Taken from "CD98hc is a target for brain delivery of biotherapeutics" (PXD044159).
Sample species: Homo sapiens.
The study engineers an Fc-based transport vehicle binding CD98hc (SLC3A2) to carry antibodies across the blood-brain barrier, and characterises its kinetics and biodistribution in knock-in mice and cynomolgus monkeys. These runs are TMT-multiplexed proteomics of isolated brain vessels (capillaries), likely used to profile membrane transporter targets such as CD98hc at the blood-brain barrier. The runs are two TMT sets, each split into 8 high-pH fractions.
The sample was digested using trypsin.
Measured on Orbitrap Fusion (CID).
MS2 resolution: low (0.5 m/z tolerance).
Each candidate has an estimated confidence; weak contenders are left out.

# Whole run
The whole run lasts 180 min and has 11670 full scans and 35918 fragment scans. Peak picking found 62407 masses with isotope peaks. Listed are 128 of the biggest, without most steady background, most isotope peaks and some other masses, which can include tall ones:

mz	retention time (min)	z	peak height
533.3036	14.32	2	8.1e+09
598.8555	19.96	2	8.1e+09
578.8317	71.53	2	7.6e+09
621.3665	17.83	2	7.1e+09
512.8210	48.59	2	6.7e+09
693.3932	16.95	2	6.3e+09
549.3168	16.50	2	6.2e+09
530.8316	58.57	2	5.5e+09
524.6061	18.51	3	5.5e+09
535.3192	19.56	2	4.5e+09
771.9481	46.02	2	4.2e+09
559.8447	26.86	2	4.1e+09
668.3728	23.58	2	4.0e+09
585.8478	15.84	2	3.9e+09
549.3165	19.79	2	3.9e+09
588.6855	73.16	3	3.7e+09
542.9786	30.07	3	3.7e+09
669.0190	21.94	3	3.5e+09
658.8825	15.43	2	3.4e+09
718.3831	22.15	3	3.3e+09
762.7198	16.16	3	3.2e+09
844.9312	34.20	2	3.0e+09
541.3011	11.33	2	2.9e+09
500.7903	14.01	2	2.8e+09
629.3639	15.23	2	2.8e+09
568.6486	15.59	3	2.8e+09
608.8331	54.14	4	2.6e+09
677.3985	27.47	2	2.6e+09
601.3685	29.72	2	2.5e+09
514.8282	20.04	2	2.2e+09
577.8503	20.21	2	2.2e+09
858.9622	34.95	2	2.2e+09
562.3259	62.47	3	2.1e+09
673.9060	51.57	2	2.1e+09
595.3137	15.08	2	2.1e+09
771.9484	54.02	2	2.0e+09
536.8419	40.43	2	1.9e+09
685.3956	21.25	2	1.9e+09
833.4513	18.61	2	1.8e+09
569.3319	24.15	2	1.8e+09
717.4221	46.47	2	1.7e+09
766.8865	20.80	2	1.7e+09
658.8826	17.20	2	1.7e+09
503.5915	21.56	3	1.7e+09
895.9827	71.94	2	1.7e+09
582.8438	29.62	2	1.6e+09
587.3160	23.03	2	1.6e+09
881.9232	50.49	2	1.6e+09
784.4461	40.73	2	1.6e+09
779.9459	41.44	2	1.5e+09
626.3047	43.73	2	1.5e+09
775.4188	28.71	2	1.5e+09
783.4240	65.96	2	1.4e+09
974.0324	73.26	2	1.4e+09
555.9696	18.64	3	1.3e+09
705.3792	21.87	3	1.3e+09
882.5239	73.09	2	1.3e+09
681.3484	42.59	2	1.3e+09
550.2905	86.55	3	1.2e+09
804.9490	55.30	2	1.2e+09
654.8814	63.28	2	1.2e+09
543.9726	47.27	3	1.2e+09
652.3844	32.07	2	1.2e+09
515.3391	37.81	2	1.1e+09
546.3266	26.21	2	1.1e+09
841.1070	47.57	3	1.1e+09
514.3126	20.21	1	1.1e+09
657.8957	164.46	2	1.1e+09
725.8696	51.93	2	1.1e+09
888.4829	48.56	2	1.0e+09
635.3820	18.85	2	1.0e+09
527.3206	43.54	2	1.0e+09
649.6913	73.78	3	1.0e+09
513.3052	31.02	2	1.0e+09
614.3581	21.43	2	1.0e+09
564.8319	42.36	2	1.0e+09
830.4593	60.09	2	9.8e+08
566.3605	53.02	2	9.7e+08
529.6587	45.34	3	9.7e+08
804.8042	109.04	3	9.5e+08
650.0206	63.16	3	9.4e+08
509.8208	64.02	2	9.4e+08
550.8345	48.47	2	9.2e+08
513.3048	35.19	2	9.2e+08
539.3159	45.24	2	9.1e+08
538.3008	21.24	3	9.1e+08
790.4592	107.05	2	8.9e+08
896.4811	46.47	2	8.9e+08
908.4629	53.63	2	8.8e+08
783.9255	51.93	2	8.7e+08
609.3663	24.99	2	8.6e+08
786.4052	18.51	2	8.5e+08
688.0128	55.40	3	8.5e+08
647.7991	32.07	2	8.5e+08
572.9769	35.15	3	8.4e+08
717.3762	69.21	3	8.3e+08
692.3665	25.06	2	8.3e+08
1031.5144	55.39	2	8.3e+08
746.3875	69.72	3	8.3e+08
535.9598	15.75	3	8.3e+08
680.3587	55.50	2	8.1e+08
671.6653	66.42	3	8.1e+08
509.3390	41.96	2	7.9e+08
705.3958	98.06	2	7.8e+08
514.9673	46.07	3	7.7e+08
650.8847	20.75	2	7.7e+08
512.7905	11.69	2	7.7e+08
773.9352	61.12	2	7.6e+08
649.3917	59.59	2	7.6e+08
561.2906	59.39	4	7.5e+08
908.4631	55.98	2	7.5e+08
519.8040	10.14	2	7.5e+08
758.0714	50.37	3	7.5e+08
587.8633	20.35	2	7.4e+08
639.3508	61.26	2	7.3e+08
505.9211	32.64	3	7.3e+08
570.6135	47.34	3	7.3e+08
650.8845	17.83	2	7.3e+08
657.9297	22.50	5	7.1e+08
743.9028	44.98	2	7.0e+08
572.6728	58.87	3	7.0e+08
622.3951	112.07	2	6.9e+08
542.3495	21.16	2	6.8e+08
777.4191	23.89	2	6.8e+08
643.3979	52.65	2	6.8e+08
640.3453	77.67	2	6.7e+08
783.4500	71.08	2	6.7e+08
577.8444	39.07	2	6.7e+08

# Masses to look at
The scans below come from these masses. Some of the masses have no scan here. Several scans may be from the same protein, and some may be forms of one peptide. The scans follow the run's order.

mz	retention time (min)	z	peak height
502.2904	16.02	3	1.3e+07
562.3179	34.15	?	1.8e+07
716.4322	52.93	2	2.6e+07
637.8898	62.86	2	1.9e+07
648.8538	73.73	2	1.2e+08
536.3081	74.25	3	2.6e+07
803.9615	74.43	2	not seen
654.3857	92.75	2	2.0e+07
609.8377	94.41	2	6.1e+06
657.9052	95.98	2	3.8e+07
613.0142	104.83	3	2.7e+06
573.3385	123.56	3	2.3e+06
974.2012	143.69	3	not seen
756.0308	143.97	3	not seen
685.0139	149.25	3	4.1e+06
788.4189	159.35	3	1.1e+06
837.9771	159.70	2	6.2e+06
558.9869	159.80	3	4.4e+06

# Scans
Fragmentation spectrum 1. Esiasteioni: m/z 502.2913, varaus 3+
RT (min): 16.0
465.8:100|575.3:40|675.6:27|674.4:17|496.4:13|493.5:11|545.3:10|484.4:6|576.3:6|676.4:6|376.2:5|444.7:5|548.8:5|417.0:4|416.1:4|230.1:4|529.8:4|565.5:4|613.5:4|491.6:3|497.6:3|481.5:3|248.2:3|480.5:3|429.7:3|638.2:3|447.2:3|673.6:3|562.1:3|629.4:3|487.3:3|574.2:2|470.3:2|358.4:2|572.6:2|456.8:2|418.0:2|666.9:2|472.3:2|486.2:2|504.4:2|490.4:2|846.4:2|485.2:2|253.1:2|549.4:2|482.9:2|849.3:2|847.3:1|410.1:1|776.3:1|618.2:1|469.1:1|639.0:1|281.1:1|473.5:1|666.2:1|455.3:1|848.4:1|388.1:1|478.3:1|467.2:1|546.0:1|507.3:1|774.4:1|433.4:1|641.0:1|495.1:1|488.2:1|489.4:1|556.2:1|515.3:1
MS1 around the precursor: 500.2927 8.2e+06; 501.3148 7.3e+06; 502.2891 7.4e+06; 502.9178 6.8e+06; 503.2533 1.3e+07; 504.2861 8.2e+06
Candidate: (+229.16)-VSSQVTVASELR - 95%
Explained peaks: 465.8 b7++ | 496.4 precursor-H2O+++ | 545.3 y10++ or b9++ | 575.3 y5 | 576.3 y5 isotope | 674.4 y6

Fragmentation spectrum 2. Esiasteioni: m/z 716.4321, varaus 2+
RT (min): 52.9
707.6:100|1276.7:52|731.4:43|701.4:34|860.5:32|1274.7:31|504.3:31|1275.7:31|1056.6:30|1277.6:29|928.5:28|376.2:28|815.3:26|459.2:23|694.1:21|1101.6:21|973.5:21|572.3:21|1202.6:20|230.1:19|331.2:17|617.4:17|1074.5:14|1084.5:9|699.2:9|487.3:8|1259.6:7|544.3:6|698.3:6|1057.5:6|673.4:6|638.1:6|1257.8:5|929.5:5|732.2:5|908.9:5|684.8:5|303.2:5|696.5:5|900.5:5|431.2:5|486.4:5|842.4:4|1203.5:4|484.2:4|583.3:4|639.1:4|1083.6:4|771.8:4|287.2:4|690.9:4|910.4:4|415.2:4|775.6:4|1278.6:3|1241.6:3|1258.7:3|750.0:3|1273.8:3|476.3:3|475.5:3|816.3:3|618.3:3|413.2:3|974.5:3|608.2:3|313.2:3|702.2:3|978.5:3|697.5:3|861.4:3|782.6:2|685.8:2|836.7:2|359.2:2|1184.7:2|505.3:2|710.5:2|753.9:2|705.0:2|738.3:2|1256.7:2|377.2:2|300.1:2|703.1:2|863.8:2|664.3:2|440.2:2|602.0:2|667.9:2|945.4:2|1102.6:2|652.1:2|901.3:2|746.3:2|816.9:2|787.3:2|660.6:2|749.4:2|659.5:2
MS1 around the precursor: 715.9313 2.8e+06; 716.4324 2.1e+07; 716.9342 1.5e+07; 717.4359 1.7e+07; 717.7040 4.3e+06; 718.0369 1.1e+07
Candidate: (+229.16)-TQLENIQK(+229.16) - 99%
Explained peaks: 303.2 a1 | 331.2 b1 | 359.2 y1-NH3 | 376.2 y1 | 377.2 y1 isotope | 431.2 a2 | 459.2 b2 | 486.4 y2-H2O | 504.3 y2 | 505.3 y2 isotope | 544.3 a3 | 572.3 b3 | 617.4 y3 | 618.3 y3 isotope | 701.4 b4 | 702.2 b4 isotope | 707.6 precursor-H2O++ | 731.4 y4 | 732.2 y4 isotope | 815.3 b5 | 816.3 b5 isotope | 842.4 y5-H2O | 860.5 y5 | 861.4 y5 isotope | 900.5 a6 | 910.4 b6-H2O | 928.5 b6 | 929.5 b6 isotope | 973.5 y6 | 974.5 y6 isotope | 1056.6 b7 | 1057.5 b7 isotope | 1083.6 y7-H2O | 1084.5 y7-NH3 | 1101.6 y7 | 1102.6 y7 isotope

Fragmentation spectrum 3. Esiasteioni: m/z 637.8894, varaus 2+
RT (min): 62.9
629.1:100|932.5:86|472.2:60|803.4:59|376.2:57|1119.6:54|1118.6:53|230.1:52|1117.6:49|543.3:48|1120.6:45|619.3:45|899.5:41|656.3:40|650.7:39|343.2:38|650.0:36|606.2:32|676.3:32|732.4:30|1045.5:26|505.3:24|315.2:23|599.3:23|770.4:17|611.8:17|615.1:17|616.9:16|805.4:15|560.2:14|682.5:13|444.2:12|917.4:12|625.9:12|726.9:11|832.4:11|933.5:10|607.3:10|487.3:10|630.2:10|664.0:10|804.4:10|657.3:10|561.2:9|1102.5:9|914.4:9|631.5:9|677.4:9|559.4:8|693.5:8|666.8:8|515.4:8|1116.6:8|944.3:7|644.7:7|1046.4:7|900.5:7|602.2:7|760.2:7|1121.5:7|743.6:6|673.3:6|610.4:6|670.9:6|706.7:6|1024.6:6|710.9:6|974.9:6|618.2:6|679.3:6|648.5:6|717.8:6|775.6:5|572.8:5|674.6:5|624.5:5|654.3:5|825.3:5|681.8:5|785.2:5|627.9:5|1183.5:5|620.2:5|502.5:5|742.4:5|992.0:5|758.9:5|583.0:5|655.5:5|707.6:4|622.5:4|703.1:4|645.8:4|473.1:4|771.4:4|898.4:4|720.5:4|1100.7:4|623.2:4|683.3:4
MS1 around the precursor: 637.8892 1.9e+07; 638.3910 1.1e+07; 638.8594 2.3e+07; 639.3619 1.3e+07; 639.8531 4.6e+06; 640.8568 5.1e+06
Candidate: (+229.16)-IEALNEK(+229.16) - 99%
Explained peaks: 315.2 a1 | 343.2 b1 | 376.2 y1 | 444.2 a2 | 472.2 b2 | 473.1 b2 isotope | 487.3 y2-H2O | 505.3 y2 | 515.4 a3 | 543.3 b3 | 619.3 y3 | 620.2 y3 isotope | 629.1 precursor-H2O++ | 656.3 b4 | 657.3 b4 isotope | 732.4 y4 | 742.4 a5 | 770.4 b5 | 771.4 b5 isotope | 803.4 y5 | 804.4 y5 isotope | 899.5 b6 | 900.5 b6 isotope | 914.4 y6-H2O | 932.5 y6 | 933.5 y6 isotope

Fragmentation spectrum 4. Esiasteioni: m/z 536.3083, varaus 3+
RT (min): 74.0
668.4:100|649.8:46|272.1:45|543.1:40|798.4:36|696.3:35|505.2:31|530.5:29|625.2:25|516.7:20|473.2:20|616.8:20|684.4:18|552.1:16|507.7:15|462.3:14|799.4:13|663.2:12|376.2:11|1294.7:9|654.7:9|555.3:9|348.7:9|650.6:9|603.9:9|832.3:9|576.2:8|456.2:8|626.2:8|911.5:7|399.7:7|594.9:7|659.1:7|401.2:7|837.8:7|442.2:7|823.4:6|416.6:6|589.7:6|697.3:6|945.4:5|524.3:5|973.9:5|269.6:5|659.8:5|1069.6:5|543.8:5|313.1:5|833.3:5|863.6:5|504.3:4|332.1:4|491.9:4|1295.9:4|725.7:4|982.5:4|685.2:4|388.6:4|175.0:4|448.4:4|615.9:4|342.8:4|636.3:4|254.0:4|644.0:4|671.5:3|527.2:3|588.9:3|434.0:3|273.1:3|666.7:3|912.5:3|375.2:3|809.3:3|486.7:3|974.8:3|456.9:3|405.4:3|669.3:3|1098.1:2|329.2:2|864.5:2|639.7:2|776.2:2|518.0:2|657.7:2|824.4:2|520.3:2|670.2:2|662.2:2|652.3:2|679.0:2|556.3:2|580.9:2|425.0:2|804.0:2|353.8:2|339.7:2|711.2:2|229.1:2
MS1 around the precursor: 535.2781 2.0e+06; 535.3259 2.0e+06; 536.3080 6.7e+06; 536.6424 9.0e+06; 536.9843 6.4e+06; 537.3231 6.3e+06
Candidate: (+229.16)-VILENIASHEPR - 99%
Explained peaks: 175.0 y1 | 272.1 y2 | 313.1 y5++ | 329.2 b1 | 348.7 y6++ | 401.2 y3 | 405.4 y7++ | 442.2 b2 | 456.2 b6++ | 462.3 y8++ | 491.9 b7++ | 530.5 precursor-H2O+++ | 555.3 b3 | 556.3 b3 isotope | 603.9 b9++ | 625.2 y5 | 626.2 y5 isotope | 668.4 b10++ | 684.4 b4 | 685.2 b4 isotope | 696.3 y6 | 697.3 y6 isotope | 798.4 b5 | 799.4 b5 isotope | 809.3 y7 | 911.5 b6 | 912.5 b6 isotope | 982.5 b7 | 1069.6 b8

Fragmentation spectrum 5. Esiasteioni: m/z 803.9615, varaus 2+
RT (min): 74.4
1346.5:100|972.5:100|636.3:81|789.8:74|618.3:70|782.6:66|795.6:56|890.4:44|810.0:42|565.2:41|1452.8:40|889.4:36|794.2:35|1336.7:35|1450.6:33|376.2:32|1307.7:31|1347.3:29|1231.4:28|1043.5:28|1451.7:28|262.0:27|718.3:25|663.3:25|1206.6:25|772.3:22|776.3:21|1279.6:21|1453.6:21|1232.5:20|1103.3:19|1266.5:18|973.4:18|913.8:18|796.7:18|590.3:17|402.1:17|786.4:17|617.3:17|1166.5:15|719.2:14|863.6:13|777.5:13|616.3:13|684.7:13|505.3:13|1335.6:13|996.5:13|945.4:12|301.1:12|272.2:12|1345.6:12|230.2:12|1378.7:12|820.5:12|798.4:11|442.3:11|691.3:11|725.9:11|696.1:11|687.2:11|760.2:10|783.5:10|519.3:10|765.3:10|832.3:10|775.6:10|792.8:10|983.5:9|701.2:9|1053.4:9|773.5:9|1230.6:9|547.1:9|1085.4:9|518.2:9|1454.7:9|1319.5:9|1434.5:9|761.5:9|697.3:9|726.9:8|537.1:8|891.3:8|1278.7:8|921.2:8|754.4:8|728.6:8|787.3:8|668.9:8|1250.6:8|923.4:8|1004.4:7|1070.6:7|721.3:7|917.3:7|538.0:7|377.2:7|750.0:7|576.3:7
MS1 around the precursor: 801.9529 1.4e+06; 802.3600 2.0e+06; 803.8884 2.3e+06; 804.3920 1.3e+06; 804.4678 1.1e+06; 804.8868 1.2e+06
The same neutral mass as scan 4, in a different charge state and at about the same time. Recurring here: that scan's b2, b5 and y2.
Candidate: (+229.16)-VILENIASHEPR - 60%
Explained peaks: 272.2 y2 | 442.3 b2 | 798.4 b5 | 923.4 y8 | 1206.6 b9 | 1278.7 y11 | 1335.6 b10

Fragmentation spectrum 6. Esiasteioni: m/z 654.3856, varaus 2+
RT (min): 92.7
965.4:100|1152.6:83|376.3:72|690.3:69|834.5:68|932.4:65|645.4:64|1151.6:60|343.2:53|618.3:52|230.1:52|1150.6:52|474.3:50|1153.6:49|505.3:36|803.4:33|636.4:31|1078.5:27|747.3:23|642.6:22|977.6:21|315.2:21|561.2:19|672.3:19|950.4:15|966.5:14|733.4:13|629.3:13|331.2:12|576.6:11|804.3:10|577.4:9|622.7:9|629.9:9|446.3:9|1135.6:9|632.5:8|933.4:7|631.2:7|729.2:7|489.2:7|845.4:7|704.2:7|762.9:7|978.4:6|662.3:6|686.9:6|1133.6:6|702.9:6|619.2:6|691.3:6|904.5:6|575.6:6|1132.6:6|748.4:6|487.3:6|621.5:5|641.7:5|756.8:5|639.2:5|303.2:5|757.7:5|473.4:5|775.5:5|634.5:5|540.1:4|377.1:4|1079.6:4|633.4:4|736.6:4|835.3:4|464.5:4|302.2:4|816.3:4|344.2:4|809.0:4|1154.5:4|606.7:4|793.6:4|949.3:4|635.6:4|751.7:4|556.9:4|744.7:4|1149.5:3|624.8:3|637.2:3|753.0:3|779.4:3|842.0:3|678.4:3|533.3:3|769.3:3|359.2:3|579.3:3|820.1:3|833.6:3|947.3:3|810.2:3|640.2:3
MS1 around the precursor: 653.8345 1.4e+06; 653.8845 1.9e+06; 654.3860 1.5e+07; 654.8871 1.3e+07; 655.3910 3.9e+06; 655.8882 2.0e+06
Candidate: (+229.16)-LMSELEK(+229.16) - 99%
Explained peaks: 315.2 a1 | 343.2 b1 | 359.2 y1-NH3 | 376.3 y1 | 377.1 y1 isotope | 446.3 a2 | 474.3 b2 | 487.3 y2-H2O | 505.3 y2 | 533.3 a3 | 561.2 b3 | 618.3 y3 | 619.2 y3 isotope | 645.4 precursor-H2O++ | 672.3 b4-H2O | 690.3 b4 | 691.3 b4 isotope | 747.3 y4 | 748.4 y4 isotope | 775.5 a5 | 803.4 b5 | 804.3 b5 isotope | 834.5 y5 | 835.3 y5 isotope | 932.4 b6 | 933.4 b6 isotope | 965.4 y6 | 966.5 y6 isotope

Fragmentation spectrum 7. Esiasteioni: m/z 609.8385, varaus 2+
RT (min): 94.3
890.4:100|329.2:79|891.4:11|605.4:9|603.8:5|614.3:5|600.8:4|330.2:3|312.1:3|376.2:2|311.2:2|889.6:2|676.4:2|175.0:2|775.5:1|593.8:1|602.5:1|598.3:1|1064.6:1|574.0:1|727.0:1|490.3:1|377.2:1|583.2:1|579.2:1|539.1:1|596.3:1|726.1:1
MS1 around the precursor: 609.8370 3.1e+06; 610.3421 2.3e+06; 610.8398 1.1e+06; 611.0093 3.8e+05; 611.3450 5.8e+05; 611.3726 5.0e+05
Candidate: (+229.16)-FLDAVDPGR - 99%
Explained peaks: 311.2 y3-H2O | 312.1 y3-NH3 | 329.2 y3 | 490.3 b2 | 596.3 y6-H2O | 600.8 precursor-H2O++ | 605.4 b3 | 614.3 y6 | 676.4 b4 | 775.5 b5 | 890.4 b6 | 891.4 b6 isotope

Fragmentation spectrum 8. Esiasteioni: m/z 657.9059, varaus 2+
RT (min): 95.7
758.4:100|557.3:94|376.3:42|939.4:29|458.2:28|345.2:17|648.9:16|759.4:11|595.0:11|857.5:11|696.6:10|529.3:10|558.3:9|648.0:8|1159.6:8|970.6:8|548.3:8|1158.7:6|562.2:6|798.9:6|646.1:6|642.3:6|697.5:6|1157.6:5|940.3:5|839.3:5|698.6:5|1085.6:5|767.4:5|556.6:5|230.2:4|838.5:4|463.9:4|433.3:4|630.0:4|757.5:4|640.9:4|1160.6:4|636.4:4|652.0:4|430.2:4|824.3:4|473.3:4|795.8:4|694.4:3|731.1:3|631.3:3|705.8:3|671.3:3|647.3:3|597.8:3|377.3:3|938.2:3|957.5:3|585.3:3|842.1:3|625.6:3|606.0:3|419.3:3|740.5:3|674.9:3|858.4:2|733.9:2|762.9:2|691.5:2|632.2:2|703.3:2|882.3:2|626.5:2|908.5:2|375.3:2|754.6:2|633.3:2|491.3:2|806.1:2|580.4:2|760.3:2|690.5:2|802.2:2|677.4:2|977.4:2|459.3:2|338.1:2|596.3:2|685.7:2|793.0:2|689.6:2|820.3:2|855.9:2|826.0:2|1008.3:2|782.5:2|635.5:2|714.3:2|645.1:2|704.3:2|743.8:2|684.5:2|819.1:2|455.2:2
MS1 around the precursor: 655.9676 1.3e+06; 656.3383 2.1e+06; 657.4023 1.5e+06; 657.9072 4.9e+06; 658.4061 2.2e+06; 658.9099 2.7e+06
Candidate: (+229.16)-DLVPLGDK(+229.16) - 99%
Explained peaks: 345.2 b1 | 376.3 y1 | 377.3 y1 isotope | 430.2 a2 | 458.2 b2 | 459.3 b2 isotope | 473.3 y2-H2O | 491.3 y2 | 529.3 a3 | 548.3 y3 | 557.3 b3 | 558.3 b3 isotope | 636.4 b4-H2O | 648.9 precursor-H2O++ | 740.5 y5-H2O | 758.4 y5 | 759.4 y5 isotope | 767.4 b5 | 857.5 y6 | 858.4 y6 isotope | 939.4 b7 | 940.3 b7 isotope | 970.6 y7

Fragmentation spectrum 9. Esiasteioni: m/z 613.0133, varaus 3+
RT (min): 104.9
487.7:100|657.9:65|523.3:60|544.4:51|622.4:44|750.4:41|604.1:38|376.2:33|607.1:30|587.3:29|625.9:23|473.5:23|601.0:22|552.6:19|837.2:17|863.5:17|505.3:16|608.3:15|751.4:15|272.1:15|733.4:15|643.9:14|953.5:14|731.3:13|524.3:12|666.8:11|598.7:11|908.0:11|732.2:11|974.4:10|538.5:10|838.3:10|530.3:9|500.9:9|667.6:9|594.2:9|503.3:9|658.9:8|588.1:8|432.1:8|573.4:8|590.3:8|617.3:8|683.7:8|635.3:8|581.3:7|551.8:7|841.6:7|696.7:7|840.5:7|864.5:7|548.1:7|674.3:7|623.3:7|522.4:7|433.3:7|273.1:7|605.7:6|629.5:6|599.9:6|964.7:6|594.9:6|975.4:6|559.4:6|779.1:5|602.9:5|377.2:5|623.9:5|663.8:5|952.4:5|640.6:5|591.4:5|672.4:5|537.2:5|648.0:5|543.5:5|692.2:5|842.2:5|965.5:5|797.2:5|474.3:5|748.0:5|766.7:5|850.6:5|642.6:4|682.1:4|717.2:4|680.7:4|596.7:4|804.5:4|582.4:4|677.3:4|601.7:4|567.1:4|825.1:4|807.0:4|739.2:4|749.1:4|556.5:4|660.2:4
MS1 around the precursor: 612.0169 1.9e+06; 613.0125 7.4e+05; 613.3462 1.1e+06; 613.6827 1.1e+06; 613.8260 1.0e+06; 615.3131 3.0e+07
Candidate: (+229.16)-LEDSYHLQVFK(+229.16) - 99%
Explained peaks: 376.2 y1 | 377.2 y1 isotope | 432.1 y5++ | 487.7 b6++ | 500.9 y6++ | 505.3 y2-H2O | 523.3 y2 | 524.3 y2 isotope | 544.4 b7++ | 587.3 b3 | 588.1 b3 isotope | 607.1 precursor-H2O+++ | 622.4 y3 | 623.3 y3 isotope | 625.9 y8++ | 657.9 b9++ | 674.3 b4 | 731.3 b10++ | 733.4 y4-NH3 | 750.4 y4 | 751.4 y4 isotope | 863.5 y5 | 864.5 y5 isotope | 974.4 b6 | 975.4 b6 isotope

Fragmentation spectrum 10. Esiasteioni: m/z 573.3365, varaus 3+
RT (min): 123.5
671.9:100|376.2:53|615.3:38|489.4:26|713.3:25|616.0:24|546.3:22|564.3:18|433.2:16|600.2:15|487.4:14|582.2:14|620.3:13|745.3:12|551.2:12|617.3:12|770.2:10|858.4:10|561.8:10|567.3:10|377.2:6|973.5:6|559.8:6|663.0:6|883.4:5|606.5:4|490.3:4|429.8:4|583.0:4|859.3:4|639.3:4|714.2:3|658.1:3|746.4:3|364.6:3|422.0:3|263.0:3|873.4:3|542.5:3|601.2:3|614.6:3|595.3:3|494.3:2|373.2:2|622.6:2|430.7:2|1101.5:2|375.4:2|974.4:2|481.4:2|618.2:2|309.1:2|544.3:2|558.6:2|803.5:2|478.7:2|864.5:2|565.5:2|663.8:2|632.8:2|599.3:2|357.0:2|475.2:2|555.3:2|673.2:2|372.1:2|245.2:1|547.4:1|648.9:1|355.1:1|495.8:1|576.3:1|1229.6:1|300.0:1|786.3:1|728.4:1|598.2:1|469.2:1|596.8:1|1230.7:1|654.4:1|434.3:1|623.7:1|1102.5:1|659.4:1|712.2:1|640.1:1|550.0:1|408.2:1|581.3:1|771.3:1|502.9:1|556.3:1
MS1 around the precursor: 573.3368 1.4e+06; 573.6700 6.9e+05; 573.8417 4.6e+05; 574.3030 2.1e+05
Candidate: (+229.16)-C(+57.02)LLELDQQIK(+229.16) - 99%
Explained peaks: 376.2 y1 | 377.2 y1 isotope | 429.8 b5++ | 487.4 y6++ or b6++ | 489.4 y2 | 490.3 y2 isotope | 551.2 b7++ | 567.3 precursor-H2O+++ | 615.3 b8++ | 617.3 y3 | 618.2 y3 isotope | 671.9 b9++ | 745.3 b4 or y4 | 858.4 b5 | 859.3 b5 isotope | 1101.5 b7

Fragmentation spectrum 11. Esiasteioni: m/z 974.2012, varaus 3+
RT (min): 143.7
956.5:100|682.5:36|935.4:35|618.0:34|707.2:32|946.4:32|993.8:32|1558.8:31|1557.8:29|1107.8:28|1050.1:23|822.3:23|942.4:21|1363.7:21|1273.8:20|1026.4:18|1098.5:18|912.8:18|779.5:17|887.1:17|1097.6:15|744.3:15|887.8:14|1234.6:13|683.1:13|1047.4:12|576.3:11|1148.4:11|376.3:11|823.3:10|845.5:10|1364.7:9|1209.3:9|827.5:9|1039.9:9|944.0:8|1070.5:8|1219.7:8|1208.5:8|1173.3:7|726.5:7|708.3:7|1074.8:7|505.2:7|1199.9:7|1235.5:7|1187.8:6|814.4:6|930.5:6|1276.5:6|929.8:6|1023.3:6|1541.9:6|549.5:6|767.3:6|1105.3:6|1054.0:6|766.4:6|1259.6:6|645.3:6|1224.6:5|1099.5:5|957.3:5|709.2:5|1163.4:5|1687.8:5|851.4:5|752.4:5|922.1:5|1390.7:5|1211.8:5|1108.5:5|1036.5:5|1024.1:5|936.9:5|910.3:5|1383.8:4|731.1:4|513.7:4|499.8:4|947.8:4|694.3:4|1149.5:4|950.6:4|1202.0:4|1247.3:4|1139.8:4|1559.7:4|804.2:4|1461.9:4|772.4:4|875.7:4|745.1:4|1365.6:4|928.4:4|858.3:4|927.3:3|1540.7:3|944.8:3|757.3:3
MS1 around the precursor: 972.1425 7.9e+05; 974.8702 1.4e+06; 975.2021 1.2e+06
Candidate: (+229.16)-RLEGELVAHEPAIQNVLDMAEK(+229.16) - 99%
Explained peaks: 376.3 y1 | 505.2 y2 | 513.7 b7++ | 576.3 y3 | 618.0 b9++ | 682.5 b10++ | 707.2 y4 | 708.3 y4 isotope | 766.4 b12++ | 779.5 y12++ | 814.4 b5 | 822.3 y5 | 823.3 y5 isotope | 887.1 b14++ | 912.8 y14++ | 935.4 y6 | 944.0 b15++ | 993.8 b16++ | 1026.4 b7 | 1050.1 b17++ | 1054.0 y17++ | 1097.6 b8 | 1098.5 b18-H2O++ | 1107.8 b18++ | 1234.6 b9 | 1235.5 b9 isotope | 1276.5 y9 | 1363.7 b10 | 1364.7 b10 isotope | 1540.7 y12-NH3 | 1557.8 y12 | 1558.8 y12 isotope

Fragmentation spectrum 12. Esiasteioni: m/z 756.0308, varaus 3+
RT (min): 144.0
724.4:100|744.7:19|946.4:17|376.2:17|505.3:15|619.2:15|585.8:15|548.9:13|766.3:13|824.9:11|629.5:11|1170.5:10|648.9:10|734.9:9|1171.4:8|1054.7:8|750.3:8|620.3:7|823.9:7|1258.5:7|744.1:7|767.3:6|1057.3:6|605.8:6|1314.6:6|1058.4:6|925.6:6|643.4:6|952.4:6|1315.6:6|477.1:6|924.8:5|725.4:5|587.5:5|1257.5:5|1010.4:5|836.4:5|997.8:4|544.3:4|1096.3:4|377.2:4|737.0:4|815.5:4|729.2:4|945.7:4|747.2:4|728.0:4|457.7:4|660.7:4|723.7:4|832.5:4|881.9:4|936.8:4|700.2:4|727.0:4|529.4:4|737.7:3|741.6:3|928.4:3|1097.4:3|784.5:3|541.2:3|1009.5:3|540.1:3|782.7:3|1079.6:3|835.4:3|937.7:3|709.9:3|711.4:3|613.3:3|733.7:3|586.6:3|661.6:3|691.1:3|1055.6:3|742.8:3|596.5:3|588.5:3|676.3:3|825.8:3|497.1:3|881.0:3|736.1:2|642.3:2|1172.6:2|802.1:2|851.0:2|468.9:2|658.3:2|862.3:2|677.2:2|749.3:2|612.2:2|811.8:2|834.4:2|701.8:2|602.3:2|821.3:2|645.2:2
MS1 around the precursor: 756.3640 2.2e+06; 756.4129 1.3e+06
Candidate: (+229.16)-FSSDFDELSGWM(+15.99)NEK(+229.16) - 99%
Explained peaks: 376.2 y1 | 505.3 y2 | 548.9 y7++ | 585.8 b8++ | 619.2 y3 | 620.3 y3 isotope | 629.5 b9++ | 648.9 b10-H2O++ | 766.3 y4 | 767.3 y4 isotope | 824.9 b12++ | 928.4 b6 | 946.4 b14++ | 952.4 y5 | 1009.5 y6 | 1170.5 b8 | 1171.4 b8 isotope | 1257.5 b9 | 1314.6 b10 | 1315.6 b10 isotope

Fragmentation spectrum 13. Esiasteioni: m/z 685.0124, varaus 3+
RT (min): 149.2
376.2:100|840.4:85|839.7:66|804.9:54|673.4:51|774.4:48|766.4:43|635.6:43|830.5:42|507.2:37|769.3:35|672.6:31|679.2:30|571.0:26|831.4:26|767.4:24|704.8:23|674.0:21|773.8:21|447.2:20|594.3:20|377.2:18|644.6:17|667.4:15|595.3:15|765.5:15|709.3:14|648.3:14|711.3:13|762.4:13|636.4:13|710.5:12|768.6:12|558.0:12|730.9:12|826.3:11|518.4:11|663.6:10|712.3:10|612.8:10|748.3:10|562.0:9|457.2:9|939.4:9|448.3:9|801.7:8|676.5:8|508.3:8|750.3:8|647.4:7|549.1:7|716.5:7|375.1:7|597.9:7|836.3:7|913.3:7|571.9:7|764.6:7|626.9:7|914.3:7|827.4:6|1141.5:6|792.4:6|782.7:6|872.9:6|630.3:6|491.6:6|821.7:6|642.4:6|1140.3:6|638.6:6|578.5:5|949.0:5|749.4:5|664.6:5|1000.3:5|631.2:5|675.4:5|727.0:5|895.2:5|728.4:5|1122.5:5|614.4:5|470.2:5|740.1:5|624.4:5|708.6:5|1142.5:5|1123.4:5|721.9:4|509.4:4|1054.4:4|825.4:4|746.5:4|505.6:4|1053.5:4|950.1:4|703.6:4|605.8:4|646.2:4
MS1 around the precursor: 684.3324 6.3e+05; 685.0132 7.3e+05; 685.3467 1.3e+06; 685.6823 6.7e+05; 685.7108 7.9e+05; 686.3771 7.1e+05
Candidate: HEAFLLDLNSFGDSMK(+229.16) - 99%
Explained peaks: 376.2 y1 | 377.2 y1 isotope | 457.2 y6++ or a4 | 507.2 y2 | 508.3 y2 isotope | 518.4 b9-H2O++ | 558.0 y8++ | 571.0 b10++ | 594.3 y3 | 614.4 y9++ | 644.6 b11++ | 672.6 b12++ | 679.2 precursor-H2O+++ | 709.3 y4 | 711.3 b6 | 728.4 y11++ | 748.3 y5-H2O | 766.4 y5 | 767.4 y5 isotope | 773.8 b14++ | 826.3 b7 | 827.4 b7 isotope | 830.5 b15-H2O++ | 839.7 b15++ | 913.3 y6 | 939.4 b8 | 1000.3 y7 | 1053.5 b9

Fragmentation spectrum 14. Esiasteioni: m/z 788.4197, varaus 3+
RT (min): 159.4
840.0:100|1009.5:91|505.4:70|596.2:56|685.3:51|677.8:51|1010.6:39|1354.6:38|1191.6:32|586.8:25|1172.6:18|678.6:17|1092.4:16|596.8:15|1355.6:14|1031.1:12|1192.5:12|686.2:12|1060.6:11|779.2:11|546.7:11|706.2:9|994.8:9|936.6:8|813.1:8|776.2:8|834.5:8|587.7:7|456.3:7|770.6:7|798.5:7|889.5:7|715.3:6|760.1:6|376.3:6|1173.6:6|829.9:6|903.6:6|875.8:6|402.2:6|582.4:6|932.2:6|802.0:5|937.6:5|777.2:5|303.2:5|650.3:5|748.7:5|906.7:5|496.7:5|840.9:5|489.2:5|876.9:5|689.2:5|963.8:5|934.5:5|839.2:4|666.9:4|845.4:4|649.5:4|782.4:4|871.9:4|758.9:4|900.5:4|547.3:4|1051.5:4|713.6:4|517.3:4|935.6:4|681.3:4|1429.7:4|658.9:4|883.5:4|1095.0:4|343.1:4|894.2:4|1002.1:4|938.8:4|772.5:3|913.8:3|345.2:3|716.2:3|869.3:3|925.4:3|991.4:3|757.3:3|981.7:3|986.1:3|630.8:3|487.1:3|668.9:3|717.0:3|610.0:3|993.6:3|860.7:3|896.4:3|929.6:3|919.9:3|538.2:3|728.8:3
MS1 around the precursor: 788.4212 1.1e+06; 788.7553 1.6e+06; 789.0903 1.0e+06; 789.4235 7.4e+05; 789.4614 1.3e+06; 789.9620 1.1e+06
Candidate: (+229.16)-LLSSGFEEVYPNLPADVQR - 99%
Explained peaks: 303.2 y2 | 402.2 y3 | 456.3 b2 | 505.4 y9++ | 517.3 y4 | 546.7 b8++ | 586.8 y10++ | 596.2 b9++ | 677.8 b10++ | 685.3 y6 | 686.2 y6 isotope | 798.5 y7 | 834.5 b6 | 840.0 b13++ | 1009.5 y9 | 1010.6 y9 isotope | 1031.1 b17++ | 1092.4 b8 | 1095.0 b18++ | 1172.6 y10 | 1191.6 b9 | 1192.5 b9 isotope | 1354.6 b10 | 1355.6 b10 isotope

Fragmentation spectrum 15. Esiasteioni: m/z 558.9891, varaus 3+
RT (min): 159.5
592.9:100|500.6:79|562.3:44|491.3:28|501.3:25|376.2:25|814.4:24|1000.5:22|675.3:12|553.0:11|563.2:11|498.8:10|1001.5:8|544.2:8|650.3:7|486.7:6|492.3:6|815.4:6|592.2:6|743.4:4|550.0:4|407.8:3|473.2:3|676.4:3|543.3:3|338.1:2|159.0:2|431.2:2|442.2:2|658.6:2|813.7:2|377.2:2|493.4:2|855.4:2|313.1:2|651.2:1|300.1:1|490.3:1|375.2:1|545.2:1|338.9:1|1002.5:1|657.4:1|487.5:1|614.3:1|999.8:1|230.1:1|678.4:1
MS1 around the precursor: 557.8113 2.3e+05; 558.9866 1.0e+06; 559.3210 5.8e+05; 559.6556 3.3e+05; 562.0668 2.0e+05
Candidate: (+229.16)-ADVVEAWIADK(+229.16) - 99%
Explained peaks: 159.0 imm. W | 338.1 y4++ | 376.2 y1 | 377.2 y1 isotope | 407.8 b6++ | 431.2 y5++ | 473.2 y2-H2O | 491.3 y2 | 492.3 y2 isotope | 500.6 b7++ | 544.2 y3-H2O | 545.2 y3-H2O isotope | 553.0 precursor-H2O+++ | 562.3 y3 | 563.2 y3 isotope | 592.9 b9++ | 650.3 b10++ | 675.3 y4 | 676.4 y4 isotope | 743.4 b5 | 814.4 b6 | 815.4 b6 isotope | 1000.5 b7 | 1001.5 b7 isotope

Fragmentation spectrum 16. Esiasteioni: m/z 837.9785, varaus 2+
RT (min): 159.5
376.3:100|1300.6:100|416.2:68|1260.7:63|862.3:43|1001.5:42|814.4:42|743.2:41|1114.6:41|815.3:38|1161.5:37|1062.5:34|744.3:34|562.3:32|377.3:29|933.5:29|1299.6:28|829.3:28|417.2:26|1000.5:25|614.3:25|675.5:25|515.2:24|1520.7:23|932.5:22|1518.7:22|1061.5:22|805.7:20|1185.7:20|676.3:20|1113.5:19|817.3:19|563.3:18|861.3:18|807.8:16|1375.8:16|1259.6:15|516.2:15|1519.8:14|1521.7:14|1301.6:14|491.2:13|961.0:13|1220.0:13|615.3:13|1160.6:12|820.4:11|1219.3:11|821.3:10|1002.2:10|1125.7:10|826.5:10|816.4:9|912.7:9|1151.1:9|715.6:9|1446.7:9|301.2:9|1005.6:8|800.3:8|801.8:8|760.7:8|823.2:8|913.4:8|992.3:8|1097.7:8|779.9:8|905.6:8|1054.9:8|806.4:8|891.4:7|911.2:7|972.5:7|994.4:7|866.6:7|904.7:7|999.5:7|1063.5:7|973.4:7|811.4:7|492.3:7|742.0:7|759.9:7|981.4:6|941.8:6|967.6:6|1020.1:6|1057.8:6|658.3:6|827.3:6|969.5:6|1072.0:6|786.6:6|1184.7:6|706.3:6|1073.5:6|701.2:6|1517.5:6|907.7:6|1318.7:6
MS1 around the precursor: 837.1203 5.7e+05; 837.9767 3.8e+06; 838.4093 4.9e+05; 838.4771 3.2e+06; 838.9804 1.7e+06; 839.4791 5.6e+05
The same neutral mass as scan 15, at another charge and at about the same time. Shared peaks include that scan's b5, b6, b7, y1, y2, y3 and y4.
Candidate: (+229.16)-ADVVEAWIADK(+229.16) - 99%
Explained peaks: 301.2 b1 | 376.3 y1 | 377.3 y1 isotope | 416.2 b2 | 417.2 b2 isotope | 491.2 y2 | 515.2 b3 | 562.3 y3 | 614.3 b4 | 615.3 b4 isotope | 658.3 y4-NH3 | 675.5 y4 | 743.2 b5 | 814.4 b6 | 861.3 y5 | 932.5 y6 | 972.5 a7 | 1000.5 b7 | 1061.5 y7 | 1113.5 b8 | 1160.6 y8 | 1184.7 b9 | 1259.6 y9 | 1299.6 b10

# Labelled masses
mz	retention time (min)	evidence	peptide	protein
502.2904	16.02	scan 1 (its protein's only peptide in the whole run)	(+229.16)-VSSQVTVASELR	ERMARD (rests on one peptide)
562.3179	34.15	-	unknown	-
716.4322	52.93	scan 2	(+229.16)-TQLENIQK(+229.16)	SPTA1
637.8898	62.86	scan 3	(+229.16)-IEALNEK(+229.16)	SPTA1
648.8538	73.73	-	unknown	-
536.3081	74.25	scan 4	(+229.16)-VILENIASHEPR	SPTA1
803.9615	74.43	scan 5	(+229.16)-VILENIASHEPR (uncertain)	SPTA1, if the peptide is right
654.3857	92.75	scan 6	(+229.16)-LMSELEK(+229.16)	SPTA1
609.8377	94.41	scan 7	(+229.16)-FLDAVDPGR	SPTA1
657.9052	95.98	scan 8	(+229.16)-DLVPLGDK(+229.16)	SPTA1
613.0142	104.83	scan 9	(+229.16)-LEDSYHLQVFK(+229.16)	SPTA1
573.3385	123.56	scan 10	(+229.16)-C(+57.02)LLELDQQIK(+229.16)	SPTA1
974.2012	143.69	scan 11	(+229.16)-RLEGELVAHEPAIQNVLDMAEK(+229.16)	SPTA1
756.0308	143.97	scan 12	(+229.16)-FSSDFDELSGWM(+15.99)NEK(+229.16)	SPTA1
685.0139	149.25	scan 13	HEAFLLDLNSFGDSMK(+229.16)	SPTA1
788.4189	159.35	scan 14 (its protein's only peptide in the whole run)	(+229.16)-LLSSGFEEVYPNLPADVQR	RANBP6 (rests on one peptide)
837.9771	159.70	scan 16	(+229.16)-ADVVEAWIADK(+229.16)	SPTA1
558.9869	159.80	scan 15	(+229.16)-ADVVEAWIADK(+229.16)	SPTA1

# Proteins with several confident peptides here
- Scans 2, 3, 4, 6, 7, 8, 9, 10, 11, 12, 13, 15 and 16: 12 peptides of Spectrin alpha chain, erythrocytic 1 (SPTA1, P02549). These scans cover residues 49-59, 107-113, 375-389, 635-642, 837-848, 941-956, 1231-1238, 1757-1778, 1903-1909, 1937-1947, 2101-2110 and 2322-2330 of its 2419 residues. Scan 5 may belong here too.